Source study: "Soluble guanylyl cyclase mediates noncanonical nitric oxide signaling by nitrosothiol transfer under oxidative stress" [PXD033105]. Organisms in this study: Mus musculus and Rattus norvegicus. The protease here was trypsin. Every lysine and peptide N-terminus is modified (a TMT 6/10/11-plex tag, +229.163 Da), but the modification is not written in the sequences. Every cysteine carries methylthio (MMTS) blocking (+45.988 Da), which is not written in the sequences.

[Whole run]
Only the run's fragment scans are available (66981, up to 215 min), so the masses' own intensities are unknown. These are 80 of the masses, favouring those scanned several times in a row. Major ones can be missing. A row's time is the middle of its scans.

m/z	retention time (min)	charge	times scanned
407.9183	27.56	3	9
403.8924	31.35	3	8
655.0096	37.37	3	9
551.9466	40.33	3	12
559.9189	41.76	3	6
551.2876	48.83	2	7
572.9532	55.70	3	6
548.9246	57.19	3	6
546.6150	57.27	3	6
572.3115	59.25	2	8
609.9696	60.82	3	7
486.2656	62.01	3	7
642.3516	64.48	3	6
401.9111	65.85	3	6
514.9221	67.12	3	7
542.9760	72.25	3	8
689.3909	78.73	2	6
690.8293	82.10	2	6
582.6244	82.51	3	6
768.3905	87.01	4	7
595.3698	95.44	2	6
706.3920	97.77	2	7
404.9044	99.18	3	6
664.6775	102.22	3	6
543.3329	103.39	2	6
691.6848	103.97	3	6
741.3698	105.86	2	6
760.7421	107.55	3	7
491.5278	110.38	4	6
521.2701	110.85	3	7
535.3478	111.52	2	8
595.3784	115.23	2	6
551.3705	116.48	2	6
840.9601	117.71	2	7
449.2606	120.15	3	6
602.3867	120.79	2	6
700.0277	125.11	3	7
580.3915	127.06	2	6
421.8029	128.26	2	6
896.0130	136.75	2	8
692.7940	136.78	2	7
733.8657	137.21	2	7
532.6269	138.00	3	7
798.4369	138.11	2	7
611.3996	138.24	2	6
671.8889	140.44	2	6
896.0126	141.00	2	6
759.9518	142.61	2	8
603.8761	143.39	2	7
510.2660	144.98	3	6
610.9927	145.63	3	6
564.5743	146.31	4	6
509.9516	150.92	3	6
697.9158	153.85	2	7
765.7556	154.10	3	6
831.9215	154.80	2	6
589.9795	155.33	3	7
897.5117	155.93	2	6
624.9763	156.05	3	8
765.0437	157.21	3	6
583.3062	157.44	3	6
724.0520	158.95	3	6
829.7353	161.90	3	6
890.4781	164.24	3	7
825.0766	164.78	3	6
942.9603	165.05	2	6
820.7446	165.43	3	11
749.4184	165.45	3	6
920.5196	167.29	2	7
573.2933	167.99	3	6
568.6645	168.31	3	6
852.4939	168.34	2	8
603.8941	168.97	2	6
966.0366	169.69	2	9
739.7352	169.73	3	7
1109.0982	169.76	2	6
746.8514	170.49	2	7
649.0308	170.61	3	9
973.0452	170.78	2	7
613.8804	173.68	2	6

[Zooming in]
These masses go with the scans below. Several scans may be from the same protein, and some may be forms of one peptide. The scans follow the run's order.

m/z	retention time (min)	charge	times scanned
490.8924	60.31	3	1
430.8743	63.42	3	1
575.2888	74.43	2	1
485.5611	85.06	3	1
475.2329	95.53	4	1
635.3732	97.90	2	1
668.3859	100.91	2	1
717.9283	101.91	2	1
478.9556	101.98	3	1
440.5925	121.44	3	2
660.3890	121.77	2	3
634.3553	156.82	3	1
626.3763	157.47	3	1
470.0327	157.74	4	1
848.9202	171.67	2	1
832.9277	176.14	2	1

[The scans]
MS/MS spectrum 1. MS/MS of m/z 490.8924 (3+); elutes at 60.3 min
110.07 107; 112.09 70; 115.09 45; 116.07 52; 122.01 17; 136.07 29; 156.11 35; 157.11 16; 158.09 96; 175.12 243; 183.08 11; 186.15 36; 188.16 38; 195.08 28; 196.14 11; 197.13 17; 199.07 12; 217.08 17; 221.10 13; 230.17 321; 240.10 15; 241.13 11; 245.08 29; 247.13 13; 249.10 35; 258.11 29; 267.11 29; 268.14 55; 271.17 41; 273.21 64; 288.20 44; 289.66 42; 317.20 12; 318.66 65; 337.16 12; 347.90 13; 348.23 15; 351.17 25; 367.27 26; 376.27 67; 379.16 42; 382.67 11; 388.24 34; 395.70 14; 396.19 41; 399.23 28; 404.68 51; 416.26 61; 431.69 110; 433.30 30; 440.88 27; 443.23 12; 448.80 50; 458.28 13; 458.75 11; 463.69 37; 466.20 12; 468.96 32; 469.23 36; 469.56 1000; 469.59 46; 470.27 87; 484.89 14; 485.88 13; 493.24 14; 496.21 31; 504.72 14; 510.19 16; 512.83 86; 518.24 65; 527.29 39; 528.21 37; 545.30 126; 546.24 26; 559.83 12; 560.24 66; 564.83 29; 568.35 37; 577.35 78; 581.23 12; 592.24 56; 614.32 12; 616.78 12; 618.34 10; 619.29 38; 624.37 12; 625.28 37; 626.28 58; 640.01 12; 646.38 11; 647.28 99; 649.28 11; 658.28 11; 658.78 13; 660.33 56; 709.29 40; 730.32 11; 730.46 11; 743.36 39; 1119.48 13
Proposed sequence: CREM(+15.99)DEQIR - 0.99
From: Tropomyosin alpha-3 chain (Tpm3, Q63610, Rattus norvegicus)
Peak assignments: imm R-NH3 = 112.09 | y1-H2O = 157.11 | y1-NH3 = 158.09 | y1 = 175.12 | tag ion = 230.17 | b2++ = 268.14 | y2-NH3 = 271.17 | y2 = 288.20 | a1 = 351.17 | b1 = 379.16 | y3-NH3 = 399.23 | y3 = 416.26 | b5++ = 463.69 | p-CH4SO+++ = 469.56 | p-H2O+++ = 484.89 | b2-NH3 = 518.24 | y4-H2O = 527.29 | b6++ = 528.21 | y4 = 545.30 | b7++ = 592.24 | b3-NH3 = 647.28 | y5 = 660.33 | y6-CH4SO = 743.36 | b7-CH4SO = 1119.48

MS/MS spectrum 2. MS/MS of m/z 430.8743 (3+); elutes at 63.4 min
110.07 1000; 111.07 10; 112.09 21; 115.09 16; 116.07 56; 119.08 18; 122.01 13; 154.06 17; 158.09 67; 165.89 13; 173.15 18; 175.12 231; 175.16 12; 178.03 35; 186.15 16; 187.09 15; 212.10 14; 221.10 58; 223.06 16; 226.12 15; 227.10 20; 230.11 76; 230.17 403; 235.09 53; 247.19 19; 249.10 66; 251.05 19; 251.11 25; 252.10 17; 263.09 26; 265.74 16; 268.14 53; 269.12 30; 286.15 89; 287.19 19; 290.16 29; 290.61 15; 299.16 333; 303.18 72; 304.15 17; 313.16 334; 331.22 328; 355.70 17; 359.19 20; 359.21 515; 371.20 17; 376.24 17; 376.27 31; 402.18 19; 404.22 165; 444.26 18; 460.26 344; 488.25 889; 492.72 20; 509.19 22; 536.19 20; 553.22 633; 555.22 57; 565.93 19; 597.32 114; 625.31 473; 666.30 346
Proposed sequence: EEHLCTQR - 0.99
From: Tropomyosin alpha-3 chain (Tpm3, Q63610, Rattus norvegicus)
Peak assignments: imm H = 110.07 | imm R-NH3 = 112.09 | y1-NH3 = 158.09 | y1 = 175.12 | internal TQ-H2O = 212.10 | internal CT-CO = 223.06 | internal TQ = 230.11 | tag ion = 230.17 | internal LC-CO = 235.09 | internal CT = 251.05 | internal LC = 263.09 | y2-NH3 = 286.15 | y2 = 303.18 | b3-H2O++ = 304.15 | b3++ = 313.16 | a1 = 331.22 | b1 = 359.21 | y6++ = 402.18 | y3 = 404.22 | a2 = 460.26 | b2 = 488.25 | y4-NH3 = 536.19 | y4 = 553.22 | a3 = 597.32 | b3 = 625.31 | y5 = 666.30

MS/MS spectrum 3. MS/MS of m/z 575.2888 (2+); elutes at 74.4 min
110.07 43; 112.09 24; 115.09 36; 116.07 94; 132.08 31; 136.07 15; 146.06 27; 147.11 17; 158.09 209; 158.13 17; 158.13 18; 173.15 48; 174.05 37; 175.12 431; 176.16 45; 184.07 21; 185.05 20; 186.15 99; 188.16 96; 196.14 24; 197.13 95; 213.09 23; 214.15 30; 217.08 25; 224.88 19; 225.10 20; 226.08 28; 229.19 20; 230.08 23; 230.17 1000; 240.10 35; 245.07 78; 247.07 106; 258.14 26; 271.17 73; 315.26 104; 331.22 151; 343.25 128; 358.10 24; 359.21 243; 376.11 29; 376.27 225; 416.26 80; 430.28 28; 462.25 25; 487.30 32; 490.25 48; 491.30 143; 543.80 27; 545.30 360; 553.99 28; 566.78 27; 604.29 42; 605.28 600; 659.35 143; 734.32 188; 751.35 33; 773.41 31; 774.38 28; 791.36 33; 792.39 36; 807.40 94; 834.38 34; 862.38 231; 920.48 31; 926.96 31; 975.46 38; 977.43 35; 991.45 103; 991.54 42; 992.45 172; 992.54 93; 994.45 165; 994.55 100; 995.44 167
Relative to scan 1, the neutral mass is about 321.09 Da lighter. Recurring here: that scan's y1, y3 and y4.
Proposed sequence: EMDEQIR - 0.95
From: Tropomyosin alpha-3 chain (Tpm3, Q63610, Rattus norvegicus)
Peak assignments: imm R-NH3 = 112.09 | y1-NH3 = 158.09 | y1 = 175.12 | tag ion = 230.17 | y2-NH3 = 271.17 | a1 = 331.22 | internal MDE-H2O = 358.10 | b1 = 359.21 | internal MDE = 376.11 | y3 = 416.26 | a2 = 462.25 | b2 = 490.25 | y4 = 545.30 | p-NH3++ = 566.78 | b3 = 605.28 | b4 = 734.32 | y6 = 791.36 | a5 = 834.38 | b5 = 862.38 | b6 = 975.46

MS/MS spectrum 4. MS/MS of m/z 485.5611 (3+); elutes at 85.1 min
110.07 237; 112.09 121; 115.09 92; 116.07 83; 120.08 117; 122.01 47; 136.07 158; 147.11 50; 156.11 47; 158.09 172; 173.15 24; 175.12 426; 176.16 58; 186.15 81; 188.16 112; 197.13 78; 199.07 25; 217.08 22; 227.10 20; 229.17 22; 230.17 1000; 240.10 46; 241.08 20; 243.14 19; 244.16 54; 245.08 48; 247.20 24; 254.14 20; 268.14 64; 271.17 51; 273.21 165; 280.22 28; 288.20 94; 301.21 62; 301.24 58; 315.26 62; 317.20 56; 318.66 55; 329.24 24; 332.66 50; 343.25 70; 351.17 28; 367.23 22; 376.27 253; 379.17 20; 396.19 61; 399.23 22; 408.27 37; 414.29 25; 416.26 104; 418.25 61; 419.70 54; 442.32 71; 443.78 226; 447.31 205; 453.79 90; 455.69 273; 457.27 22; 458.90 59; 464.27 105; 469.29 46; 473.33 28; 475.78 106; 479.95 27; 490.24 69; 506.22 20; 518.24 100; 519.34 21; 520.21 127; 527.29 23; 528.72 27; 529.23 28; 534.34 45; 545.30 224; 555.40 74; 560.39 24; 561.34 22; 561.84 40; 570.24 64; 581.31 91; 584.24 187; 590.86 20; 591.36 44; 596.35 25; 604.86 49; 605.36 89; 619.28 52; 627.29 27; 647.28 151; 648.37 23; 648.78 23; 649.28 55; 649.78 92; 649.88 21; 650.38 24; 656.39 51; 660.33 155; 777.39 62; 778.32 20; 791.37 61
Compared with scan 1, this peptide measures about 15.99 Da lighter. Recurring here: scan 1's b1, b2++, y1, y2, y3, y4 and y5. Moved by the same mass, divided by the ion's charge: scan 1's b5++ to 455.69, b6++ to 520.21, b7++ to 584.24.
Proposed sequence: CREMDEQIR - 0.99
From: Tropomyosin alpha-3 chain (Tpm3, Q63610, Rattus norvegicus)
Peak assignments: imm R-NH3 = 112.09 | y1-NH3 = 158.09 | y1 = 175.12 | tag ion = 230.17 | b2++ = 268.14 | y2-NH3 = 271.17 | y2 = 288.20 | b3++ = 332.66 | a1 = 351.17 | b1 = 379.17 | y6++ = 396.19 | y3-NH3 = 399.23 | y3 = 416.26 | b5++ = 455.69 | b2-NH3 = 518.24 | b6++ = 520.21 | y4-H2O = 527.29 | y4 = 545.30 | b7++ = 584.24 | b3-NH3 = 647.28 | y5 = 660.33 | b4-NH3 = 778.32 | y6 = 791.37

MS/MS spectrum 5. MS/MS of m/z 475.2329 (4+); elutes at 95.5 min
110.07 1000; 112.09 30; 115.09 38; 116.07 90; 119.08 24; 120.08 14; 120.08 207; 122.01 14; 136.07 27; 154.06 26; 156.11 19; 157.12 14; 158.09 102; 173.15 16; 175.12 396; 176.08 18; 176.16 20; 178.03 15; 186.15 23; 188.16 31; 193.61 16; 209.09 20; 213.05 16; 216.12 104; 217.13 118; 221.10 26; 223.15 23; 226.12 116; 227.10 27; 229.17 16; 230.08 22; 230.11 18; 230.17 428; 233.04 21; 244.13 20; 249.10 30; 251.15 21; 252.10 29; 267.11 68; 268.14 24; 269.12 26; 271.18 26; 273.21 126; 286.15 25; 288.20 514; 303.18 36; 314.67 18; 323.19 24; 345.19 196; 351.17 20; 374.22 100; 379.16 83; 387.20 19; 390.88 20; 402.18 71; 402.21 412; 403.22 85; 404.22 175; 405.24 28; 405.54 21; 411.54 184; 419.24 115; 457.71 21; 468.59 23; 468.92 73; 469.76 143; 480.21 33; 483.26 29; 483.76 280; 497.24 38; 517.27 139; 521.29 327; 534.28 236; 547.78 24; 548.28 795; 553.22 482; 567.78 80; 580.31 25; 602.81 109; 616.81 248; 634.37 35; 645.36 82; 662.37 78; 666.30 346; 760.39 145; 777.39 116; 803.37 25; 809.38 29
Relative to scan 2, this peptide measures about 607.30 Da heavier. Recurring here: scan 2's y1, y2, y3, y4, y5 and y6++. Shifted by that mass, divided by the ion's charge: that scan's b3++ to 616.81 (b6++ here).
Proposed sequence: CTKEEHLCTQR - 0.99
From: Tropomyosin alpha-3 chain (Tpm3, Q63610, Rattus norvegicus)
Peak assignments: imm H = 110.07 | imm R-NH3 = 112.09 | y1-NH3 = 158.09 | y1 = 175.12 | internal HL-CO = 223.15 | internal TQ = 230.11 | tag ion = 230.17 | internal EH-H2O = 249.10 | internal HL = 251.15 | internal EH = 267.11 | y2-NH3 = 286.15 | y2 = 303.18 | a1 = 351.17 | b1 = 379.16 | y3-NH3 = 387.20 | y6++ = 402.18 | y3 = 404.22 | b6+++ = 411.54 | b3++ = 419.24 | b2 = 480.21 | b4++ = 483.76 | b5++ = 548.28 | y4 = 553.22 | b6++ = 616.81 | y5 = 666.30 | y6 = 803.37

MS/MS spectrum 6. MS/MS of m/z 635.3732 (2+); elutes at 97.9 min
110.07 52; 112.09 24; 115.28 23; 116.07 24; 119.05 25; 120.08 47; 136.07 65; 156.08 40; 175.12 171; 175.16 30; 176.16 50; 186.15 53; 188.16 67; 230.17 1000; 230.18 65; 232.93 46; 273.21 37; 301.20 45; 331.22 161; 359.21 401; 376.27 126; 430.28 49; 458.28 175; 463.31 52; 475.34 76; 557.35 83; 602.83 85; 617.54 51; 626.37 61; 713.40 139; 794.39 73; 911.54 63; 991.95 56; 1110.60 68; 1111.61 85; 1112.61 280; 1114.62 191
Proposed sequence: EVVSYSK - 0.99
From: Cytoplasmic dynein 1 intermediate chain 1 (Dync1i1, Q63100, Rattus norvegicus) (or a close relative)
Peak assignments: imm Y = 136.07 | tag ion = 230.17 | a1 = 331.22 | b1 = 359.21 | y1 = 376.27 | a2 = 430.28 | b2 = 458.28 | y2 = 463.31 | b3 = 557.35 | y3 = 626.37 | y4 = 713.40 | y6 = 911.54

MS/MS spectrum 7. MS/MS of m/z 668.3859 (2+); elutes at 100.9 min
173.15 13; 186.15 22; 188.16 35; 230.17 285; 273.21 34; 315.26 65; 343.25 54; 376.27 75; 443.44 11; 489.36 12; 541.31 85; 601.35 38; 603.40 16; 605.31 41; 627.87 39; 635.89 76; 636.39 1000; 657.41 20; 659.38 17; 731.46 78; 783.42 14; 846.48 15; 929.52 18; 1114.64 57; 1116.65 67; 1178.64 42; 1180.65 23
Proposed sequence: LM(+15.99)DQNLK - 0.99
From: Tropomyosin alpha-3 chain (Tpm3, Q63610, Rattus norvegicus)
Peak assignments: tag ion = 230.17 | a1 = 315.26 | b1 = 343.25 | y1 = 376.27 | y2 = 489.36 | b3-CH4SO = 541.31 | y3 = 603.40 | b3 = 605.31 | p-CH4SO++ = 636.39 | p-H2O++ = 659.38 | y4 = 731.46 | b5-CH4SO = 783.42 | y5 = 846.48 | y6-CH4SO = 929.52

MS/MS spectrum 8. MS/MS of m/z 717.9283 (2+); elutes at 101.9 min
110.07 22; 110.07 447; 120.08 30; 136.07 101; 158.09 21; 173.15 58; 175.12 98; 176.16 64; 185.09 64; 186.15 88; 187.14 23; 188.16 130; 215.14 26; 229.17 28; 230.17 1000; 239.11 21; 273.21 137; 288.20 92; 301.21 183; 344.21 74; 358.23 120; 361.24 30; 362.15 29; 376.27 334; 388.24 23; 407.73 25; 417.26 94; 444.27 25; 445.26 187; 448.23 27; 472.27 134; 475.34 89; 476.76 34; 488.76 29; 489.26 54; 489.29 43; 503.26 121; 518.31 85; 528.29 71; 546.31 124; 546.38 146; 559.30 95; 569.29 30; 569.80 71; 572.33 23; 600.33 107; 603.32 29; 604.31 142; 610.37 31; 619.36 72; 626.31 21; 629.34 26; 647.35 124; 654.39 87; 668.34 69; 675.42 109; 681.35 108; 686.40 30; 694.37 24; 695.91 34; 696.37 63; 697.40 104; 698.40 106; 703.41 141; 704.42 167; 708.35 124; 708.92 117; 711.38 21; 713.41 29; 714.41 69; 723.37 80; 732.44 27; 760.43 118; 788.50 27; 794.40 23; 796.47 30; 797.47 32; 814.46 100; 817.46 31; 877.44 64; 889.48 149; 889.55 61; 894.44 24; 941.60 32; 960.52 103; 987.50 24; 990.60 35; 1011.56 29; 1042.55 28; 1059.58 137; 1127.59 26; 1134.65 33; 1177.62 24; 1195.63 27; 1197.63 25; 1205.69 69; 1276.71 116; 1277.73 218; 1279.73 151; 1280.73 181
Proposed sequence: AGSTTIEAVK - 0.99
From: Tropomyosin alpha-3 chain (Tpm3, Q63610, Rattus norvegicus)
Peak assignments: tag ion = 230.17 | a1 = 273.21 | b1 = 301.21 | b2 = 358.23 | y1 = 376.27 | a3 = 417.26 | b3 = 445.26 | y2 = 475.34 | a4 = 518.31 | b4-H2O = 528.29 | b4 = 546.31 | y3 = 546.38 | a5 = 619.36 | b5-H2O = 629.34 | b5 = 647.35 | y4 = 675.42 | p-H2O++ = 708.92 | a6 = 732.44 | b6 = 760.43 | y5 = 788.50 | b7 = 889.48 | y6 = 889.55 | b8 = 960.52 | y7 = 990.60 | b9 = 1059.58 | y9 = 1134.65
Likely also present: ASGNYATVISHNPETK (3+), giving b2 = 388.24 | b4 = 559.30 | y4 = 703.41 | y5 = 817.46 | b7 = 894.44

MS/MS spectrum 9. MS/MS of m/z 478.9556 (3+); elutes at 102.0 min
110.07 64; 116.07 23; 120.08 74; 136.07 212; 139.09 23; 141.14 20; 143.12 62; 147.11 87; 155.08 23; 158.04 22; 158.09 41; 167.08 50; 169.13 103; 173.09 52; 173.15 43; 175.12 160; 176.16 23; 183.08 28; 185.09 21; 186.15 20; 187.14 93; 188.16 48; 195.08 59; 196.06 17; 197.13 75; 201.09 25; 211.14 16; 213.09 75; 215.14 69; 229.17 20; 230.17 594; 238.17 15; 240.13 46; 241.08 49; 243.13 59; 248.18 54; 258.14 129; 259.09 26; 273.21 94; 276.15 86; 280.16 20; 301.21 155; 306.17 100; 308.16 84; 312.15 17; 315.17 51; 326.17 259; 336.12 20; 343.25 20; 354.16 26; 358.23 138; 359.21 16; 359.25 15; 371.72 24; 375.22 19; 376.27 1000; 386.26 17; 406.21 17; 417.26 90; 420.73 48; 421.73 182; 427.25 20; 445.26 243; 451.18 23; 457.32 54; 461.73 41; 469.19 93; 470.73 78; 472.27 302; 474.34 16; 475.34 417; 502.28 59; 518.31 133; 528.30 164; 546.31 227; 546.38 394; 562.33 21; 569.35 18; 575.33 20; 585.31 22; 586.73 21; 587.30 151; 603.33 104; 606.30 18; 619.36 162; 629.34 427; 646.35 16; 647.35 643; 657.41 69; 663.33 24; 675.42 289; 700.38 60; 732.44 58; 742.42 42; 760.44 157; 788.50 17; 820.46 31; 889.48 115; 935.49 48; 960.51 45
Same neutral mass as scan 8, at another charge and at about the same time. The peaks in common include scan 8's b6, b7, b8, y1, y2, y3, y4 and y5.
Proposed sequence: AGSTTIEAVK - 0.99
From: Tropomyosin alpha-3 chain (Tpm3, Q63610, Rattus norvegicus)
Peak assignments: internal EA-CO = 173.09 | internal EA-H2O = 183.08 | internal TI-CO = 187.14 | internal TI-H2O = 197.13 | internal EA = 201.09 | internal TI = 215.14 | tag ion = 230.17 | y2++ = 238.17 | internal IE = 243.13 | a1 = 273.21 | b1 = 301.21 | b2 = 358.23 | y1-NH3 = 359.25 | y1 = 376.27 | a3 = 417.26 | b3-H2O = 427.25 | b3 = 445.26 | y2 = 475.34 | a4 = 518.31 | b4-H2O = 528.30 | b4 = 546.31 | y3 = 546.38 | a5 = 619.36 | b5-H2O = 629.34 | b5 = 647.35 | y4-H2O = 657.41 | y4 = 675.42 | a6 = 732.44 | b6-H2O = 742.42 | b6 = 760.44 | y5 = 788.50 | b7 = 889.48 | b8 = 960.51

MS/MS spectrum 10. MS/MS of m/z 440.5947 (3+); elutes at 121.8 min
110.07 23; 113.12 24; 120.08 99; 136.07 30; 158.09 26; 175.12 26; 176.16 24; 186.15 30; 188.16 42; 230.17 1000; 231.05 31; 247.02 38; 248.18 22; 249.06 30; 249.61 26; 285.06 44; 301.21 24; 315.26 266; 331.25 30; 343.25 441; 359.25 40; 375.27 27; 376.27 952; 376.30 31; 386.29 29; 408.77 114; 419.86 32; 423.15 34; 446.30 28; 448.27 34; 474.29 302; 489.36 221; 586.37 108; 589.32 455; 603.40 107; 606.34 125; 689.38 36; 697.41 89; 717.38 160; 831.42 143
Against scan 7, the neutral mass is about 15.99 Da lighter. The peaks in common include that scan's b1, y1, y2 and y3. Moved by the same mass: that scan's b3 to 589.32.
Proposed sequence: LMDQNLK - 0.99
From: Tropomyosin alpha-3 chain (Tpm3, Q63610, Rattus norvegicus)
Peak assignments: tag ion = 230.17 | a1 = 315.26 | b1 = 343.25 | y1-NH3 = 359.25 | y1 = 376.27 | a2 = 446.30 | b2 = 474.29 | y2 = 489.36 | y3-NH3 = 586.37 | b3 = 589.32 | y3 = 603.40 | a4 = 689.38 | b4 = 717.38 | b5 = 831.42

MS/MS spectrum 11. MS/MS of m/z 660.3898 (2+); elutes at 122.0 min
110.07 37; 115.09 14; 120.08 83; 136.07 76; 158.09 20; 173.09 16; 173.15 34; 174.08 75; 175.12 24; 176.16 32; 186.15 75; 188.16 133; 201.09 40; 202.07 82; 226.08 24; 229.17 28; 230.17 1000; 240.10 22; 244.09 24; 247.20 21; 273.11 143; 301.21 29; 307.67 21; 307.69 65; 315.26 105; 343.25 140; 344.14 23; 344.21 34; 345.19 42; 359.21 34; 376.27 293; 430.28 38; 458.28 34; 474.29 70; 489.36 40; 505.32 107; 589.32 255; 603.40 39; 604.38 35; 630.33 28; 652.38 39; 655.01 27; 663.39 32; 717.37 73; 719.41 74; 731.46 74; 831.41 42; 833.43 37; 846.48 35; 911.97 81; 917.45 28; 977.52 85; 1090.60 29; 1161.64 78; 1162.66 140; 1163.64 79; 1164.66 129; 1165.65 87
Same neutral mass as scan 10, at another charge and at about the same time. The peaks in common include scan 10's b1, b2, b3, b4, b5, y1, y2 and y3.
Proposed sequence: LMDQNLK - 0.99
From: Tropomyosin alpha-3 chain (Tpm3, Q63610, Rattus norvegicus)
Peak assignments: tag ion = 230.17 | a1 = 315.26 | b1 = 343.25 | y1 = 376.27 | b2 = 474.29 | y2 = 489.36 | b3 = 589.32 | y3 = 603.40 | b4 = 717.37 | y4 = 731.46 | b5 = 831.41 | y5 = 846.48 | y6 = 977.52

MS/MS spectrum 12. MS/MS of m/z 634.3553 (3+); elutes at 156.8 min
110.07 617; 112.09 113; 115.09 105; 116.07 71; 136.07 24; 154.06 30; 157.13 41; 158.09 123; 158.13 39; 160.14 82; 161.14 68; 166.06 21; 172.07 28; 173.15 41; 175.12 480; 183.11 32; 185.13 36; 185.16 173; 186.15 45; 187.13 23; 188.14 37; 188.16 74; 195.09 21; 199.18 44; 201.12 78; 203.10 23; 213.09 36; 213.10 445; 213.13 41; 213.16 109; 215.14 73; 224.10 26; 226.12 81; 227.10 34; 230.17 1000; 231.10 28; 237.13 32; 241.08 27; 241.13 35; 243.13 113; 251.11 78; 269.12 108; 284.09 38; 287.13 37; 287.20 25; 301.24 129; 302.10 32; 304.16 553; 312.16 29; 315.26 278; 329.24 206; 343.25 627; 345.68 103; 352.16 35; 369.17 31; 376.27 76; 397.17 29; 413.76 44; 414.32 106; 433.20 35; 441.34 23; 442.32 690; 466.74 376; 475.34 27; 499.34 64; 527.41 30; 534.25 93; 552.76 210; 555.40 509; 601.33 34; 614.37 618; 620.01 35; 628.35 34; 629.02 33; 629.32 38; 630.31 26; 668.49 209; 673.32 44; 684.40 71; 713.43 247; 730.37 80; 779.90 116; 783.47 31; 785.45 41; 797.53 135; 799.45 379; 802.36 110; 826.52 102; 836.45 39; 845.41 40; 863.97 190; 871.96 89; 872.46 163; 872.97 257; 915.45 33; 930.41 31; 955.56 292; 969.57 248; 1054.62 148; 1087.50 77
Proposed sequence: LVIIEGDLERTEER - 0.99
From: Tropomyosin alpha-3 chain (Tpm3, Q63610, Rattus norvegicus)
Peak assignments: imm R-NH3 = 112.09 | y1-NH3 = 158.09 | y1 = 175.12 | internal VI-CO = 185.16 | internal TE-CO = 203.10 | internal TE-H2O = 213.09 | internal VI = 213.16 | internal IE-CO = 215.14 | tag ion = 230.17 | internal TE = 231.10 | internal IE = 243.13 | internal EGD-H2O = 284.09 | y2-NH3 = 287.13 | internal EGD = 302.10 | y2 = 304.16 | a1 = 315.26 | b1 = 343.25 | y5++ = 345.68 | a2 = 414.32 | y3 = 433.20 | b2 = 442.32 | y7++ = 466.74 | a3 = 527.41 | y4 = 534.25 | y9++ = 552.76 | b3 = 555.40 | p-H2O+++ = 628.35 | b4 = 668.49 | y5-NH3 = 673.32 | b10++ = 684.40 | y12++ = 730.37 | y13++ = 779.90 | b5 = 797.53 | b12++ = 799.45 | y6-NH3 = 802.36 | b13++ = 863.97 | y7-NH3 = 915.45 | b7 = 969.57 | y9-NH3 = 1087.50

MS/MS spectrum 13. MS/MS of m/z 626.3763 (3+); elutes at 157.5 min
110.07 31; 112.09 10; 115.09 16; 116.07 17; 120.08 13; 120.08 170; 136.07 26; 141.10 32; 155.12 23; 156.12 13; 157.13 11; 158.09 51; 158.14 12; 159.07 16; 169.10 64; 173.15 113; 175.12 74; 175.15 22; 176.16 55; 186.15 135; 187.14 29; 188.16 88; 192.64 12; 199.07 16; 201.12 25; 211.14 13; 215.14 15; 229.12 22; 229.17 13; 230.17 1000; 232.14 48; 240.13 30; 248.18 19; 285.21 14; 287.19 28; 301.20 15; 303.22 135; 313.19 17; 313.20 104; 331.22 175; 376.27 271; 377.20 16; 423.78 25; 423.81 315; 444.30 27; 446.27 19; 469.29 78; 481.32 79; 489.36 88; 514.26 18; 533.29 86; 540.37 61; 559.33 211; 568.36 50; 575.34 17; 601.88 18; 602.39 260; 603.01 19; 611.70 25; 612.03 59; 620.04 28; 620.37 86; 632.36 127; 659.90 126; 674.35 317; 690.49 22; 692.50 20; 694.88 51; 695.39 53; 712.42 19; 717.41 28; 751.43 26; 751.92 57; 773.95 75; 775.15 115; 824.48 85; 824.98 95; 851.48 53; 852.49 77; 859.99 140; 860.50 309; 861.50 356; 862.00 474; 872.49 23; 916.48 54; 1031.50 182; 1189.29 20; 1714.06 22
Proposed sequence: TIDDLEDKLK - 0.99
From: Tropomyosin alpha-3 chain (Tpm3, Q63610, Rattus norvegicus)
Peak assignments: tag ion = 230.17 | a1 = 303.22 | b1 = 331.22 | y1 = 376.27 | y3++ = 423.81 | b2 = 444.30 | y4++ = 481.32 | y2 = 489.36 | b3 = 559.33 | y6++ = 602.39 | p-H2O+++ = 620.37 | y7++ = 659.90 | b4 = 674.35 | b8++ = 694.88 | b8++ iso1 = 695.39 | y8++ = 717.41 | b9++ = 751.43 | y9++ = 773.95 | b6 = 916.48 | b7 = 1031.50

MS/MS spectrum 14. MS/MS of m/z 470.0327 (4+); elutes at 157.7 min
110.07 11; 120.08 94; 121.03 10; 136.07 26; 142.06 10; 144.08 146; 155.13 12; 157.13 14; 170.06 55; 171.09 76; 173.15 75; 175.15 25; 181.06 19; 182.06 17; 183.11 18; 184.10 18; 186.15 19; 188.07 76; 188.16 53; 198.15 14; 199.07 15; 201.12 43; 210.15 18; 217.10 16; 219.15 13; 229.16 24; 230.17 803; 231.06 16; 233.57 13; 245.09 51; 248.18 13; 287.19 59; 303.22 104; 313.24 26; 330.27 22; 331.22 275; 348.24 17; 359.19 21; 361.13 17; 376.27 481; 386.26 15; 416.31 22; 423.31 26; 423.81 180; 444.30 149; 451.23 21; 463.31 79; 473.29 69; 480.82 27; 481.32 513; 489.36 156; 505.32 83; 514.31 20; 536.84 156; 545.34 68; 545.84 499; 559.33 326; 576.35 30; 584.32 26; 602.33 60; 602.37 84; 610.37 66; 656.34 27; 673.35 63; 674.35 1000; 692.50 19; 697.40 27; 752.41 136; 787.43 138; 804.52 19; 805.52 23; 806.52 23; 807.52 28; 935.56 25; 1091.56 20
Same neutral mass as scan 13, at another charge and at about the same time. The peaks in common include scan 13's b1, b2, b3, b4, y1, y2, y3++ and y4++.
Proposed sequence: TIDDLEDKLK - 0.99
From: Tropomyosin alpha-3 chain (Tpm3, Q63610, Rattus norvegicus)
Peak assignments: tag ion = 230.17 | internal DD = 231.06 | a1 = 303.22 | b1 = 331.22 | y1 = 376.27 | a2 = 416.31 | y3++ = 423.81 | b2 = 444.30 | internal DK = 473.29 | y4++ = 481.32 | y2 = 489.36 | y5-H2O++ = 536.84 | y5++ = 545.84 | b3 = 559.33 | internal EDK-H2O = 584.32 | internal EDK = 602.33 | b4-H2O = 656.34 | b4 = 674.35 | b5 = 787.43

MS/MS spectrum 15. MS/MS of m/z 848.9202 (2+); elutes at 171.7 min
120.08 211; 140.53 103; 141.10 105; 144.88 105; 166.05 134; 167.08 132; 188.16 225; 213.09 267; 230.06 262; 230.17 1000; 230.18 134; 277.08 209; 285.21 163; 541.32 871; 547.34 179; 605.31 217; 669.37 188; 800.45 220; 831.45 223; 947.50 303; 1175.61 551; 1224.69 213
Proposed sequence: M(+15.99)LDQTLLDLNEM(+15.99) - 0.90
From: Tropomyosin alpha-3 chain (Tpm3, Q63610, Rattus norvegicus)
Peak assignments: y1 = 166.05 | tag ion = 230.17 | y2-H2O = 277.08 | b3-CH4SO = 541.32 | b3 = 605.31 | b4-CH4SO = 669.37 | b6 = 947.50 | b8 = 1175.61

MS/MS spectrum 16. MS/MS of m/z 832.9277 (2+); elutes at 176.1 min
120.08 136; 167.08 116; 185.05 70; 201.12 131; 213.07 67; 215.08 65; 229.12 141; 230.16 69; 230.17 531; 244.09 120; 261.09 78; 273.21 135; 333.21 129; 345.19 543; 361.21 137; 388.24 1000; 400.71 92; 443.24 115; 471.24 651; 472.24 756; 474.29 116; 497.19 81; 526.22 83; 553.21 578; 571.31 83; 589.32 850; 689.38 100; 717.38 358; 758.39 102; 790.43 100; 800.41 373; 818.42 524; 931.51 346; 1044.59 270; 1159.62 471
Proposed sequence: MLDQTLLDLNEM - 0.90
From: Tropomyosin alpha-3 chain (Tpm3, Q63610, Rattus norvegicus)
Peak assignments: tag ion = 230.17 | y2-H2O = 261.09 | a1 = 333.21 | b1 = 361.21 | b2 = 474.29 | b3-H2O = 571.31 | b3 = 589.32 | a4 = 689.38 | b4 = 717.38 | a5 = 790.43 | b5-H2O = 800.41 | b5 = 818.42 | b6 = 931.51 | b7 = 1044.59 | b8 = 1159.62

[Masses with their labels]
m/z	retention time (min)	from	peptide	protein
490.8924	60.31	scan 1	CREM(+15.99)DEQIR	Tpm3
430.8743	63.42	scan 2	EEHLCTQR	Tpm3
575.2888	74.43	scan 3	EMDEQIR	Tpm3
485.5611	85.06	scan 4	CREMDEQIR	Tpm3
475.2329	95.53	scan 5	CTKEEHLCTQR	Tpm3
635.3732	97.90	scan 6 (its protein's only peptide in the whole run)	EVVSYSK	Dync1i1 (or a close relative) (rests on one peptide)
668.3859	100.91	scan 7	LM(+15.99)DQNLK	Tpm3
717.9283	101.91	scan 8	AGSTTIEAVK	Tpm3
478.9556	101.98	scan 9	AGSTTIEAVK	Tpm3
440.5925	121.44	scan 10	LMDQNLK	Tpm3
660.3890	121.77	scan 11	LMDQNLK	Tpm3
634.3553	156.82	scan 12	LVIIEGDLERTEER	Tpm3
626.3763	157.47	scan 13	TIDDLEDKLK	Tpm3
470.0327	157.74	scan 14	TIDDLEDKLK	Tpm3
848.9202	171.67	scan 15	M(+15.99)LDQTLLDLNEM(+15.99)	Tpm3
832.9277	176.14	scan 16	MLDQTLLDLNEM	Tpm3

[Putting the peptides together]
- Scans 1, 2, 3, 4, 5, 7, 8, 9, 10, 11, 12, 13, 14, 15 and 16: 9 peptides of Tropomyosin alpha-3 chain (Tpm3, Q63610, Rattus norvegicus). These scans cover residues 2-11, 133-146, 154-169 and 216-248 of its 248 residues.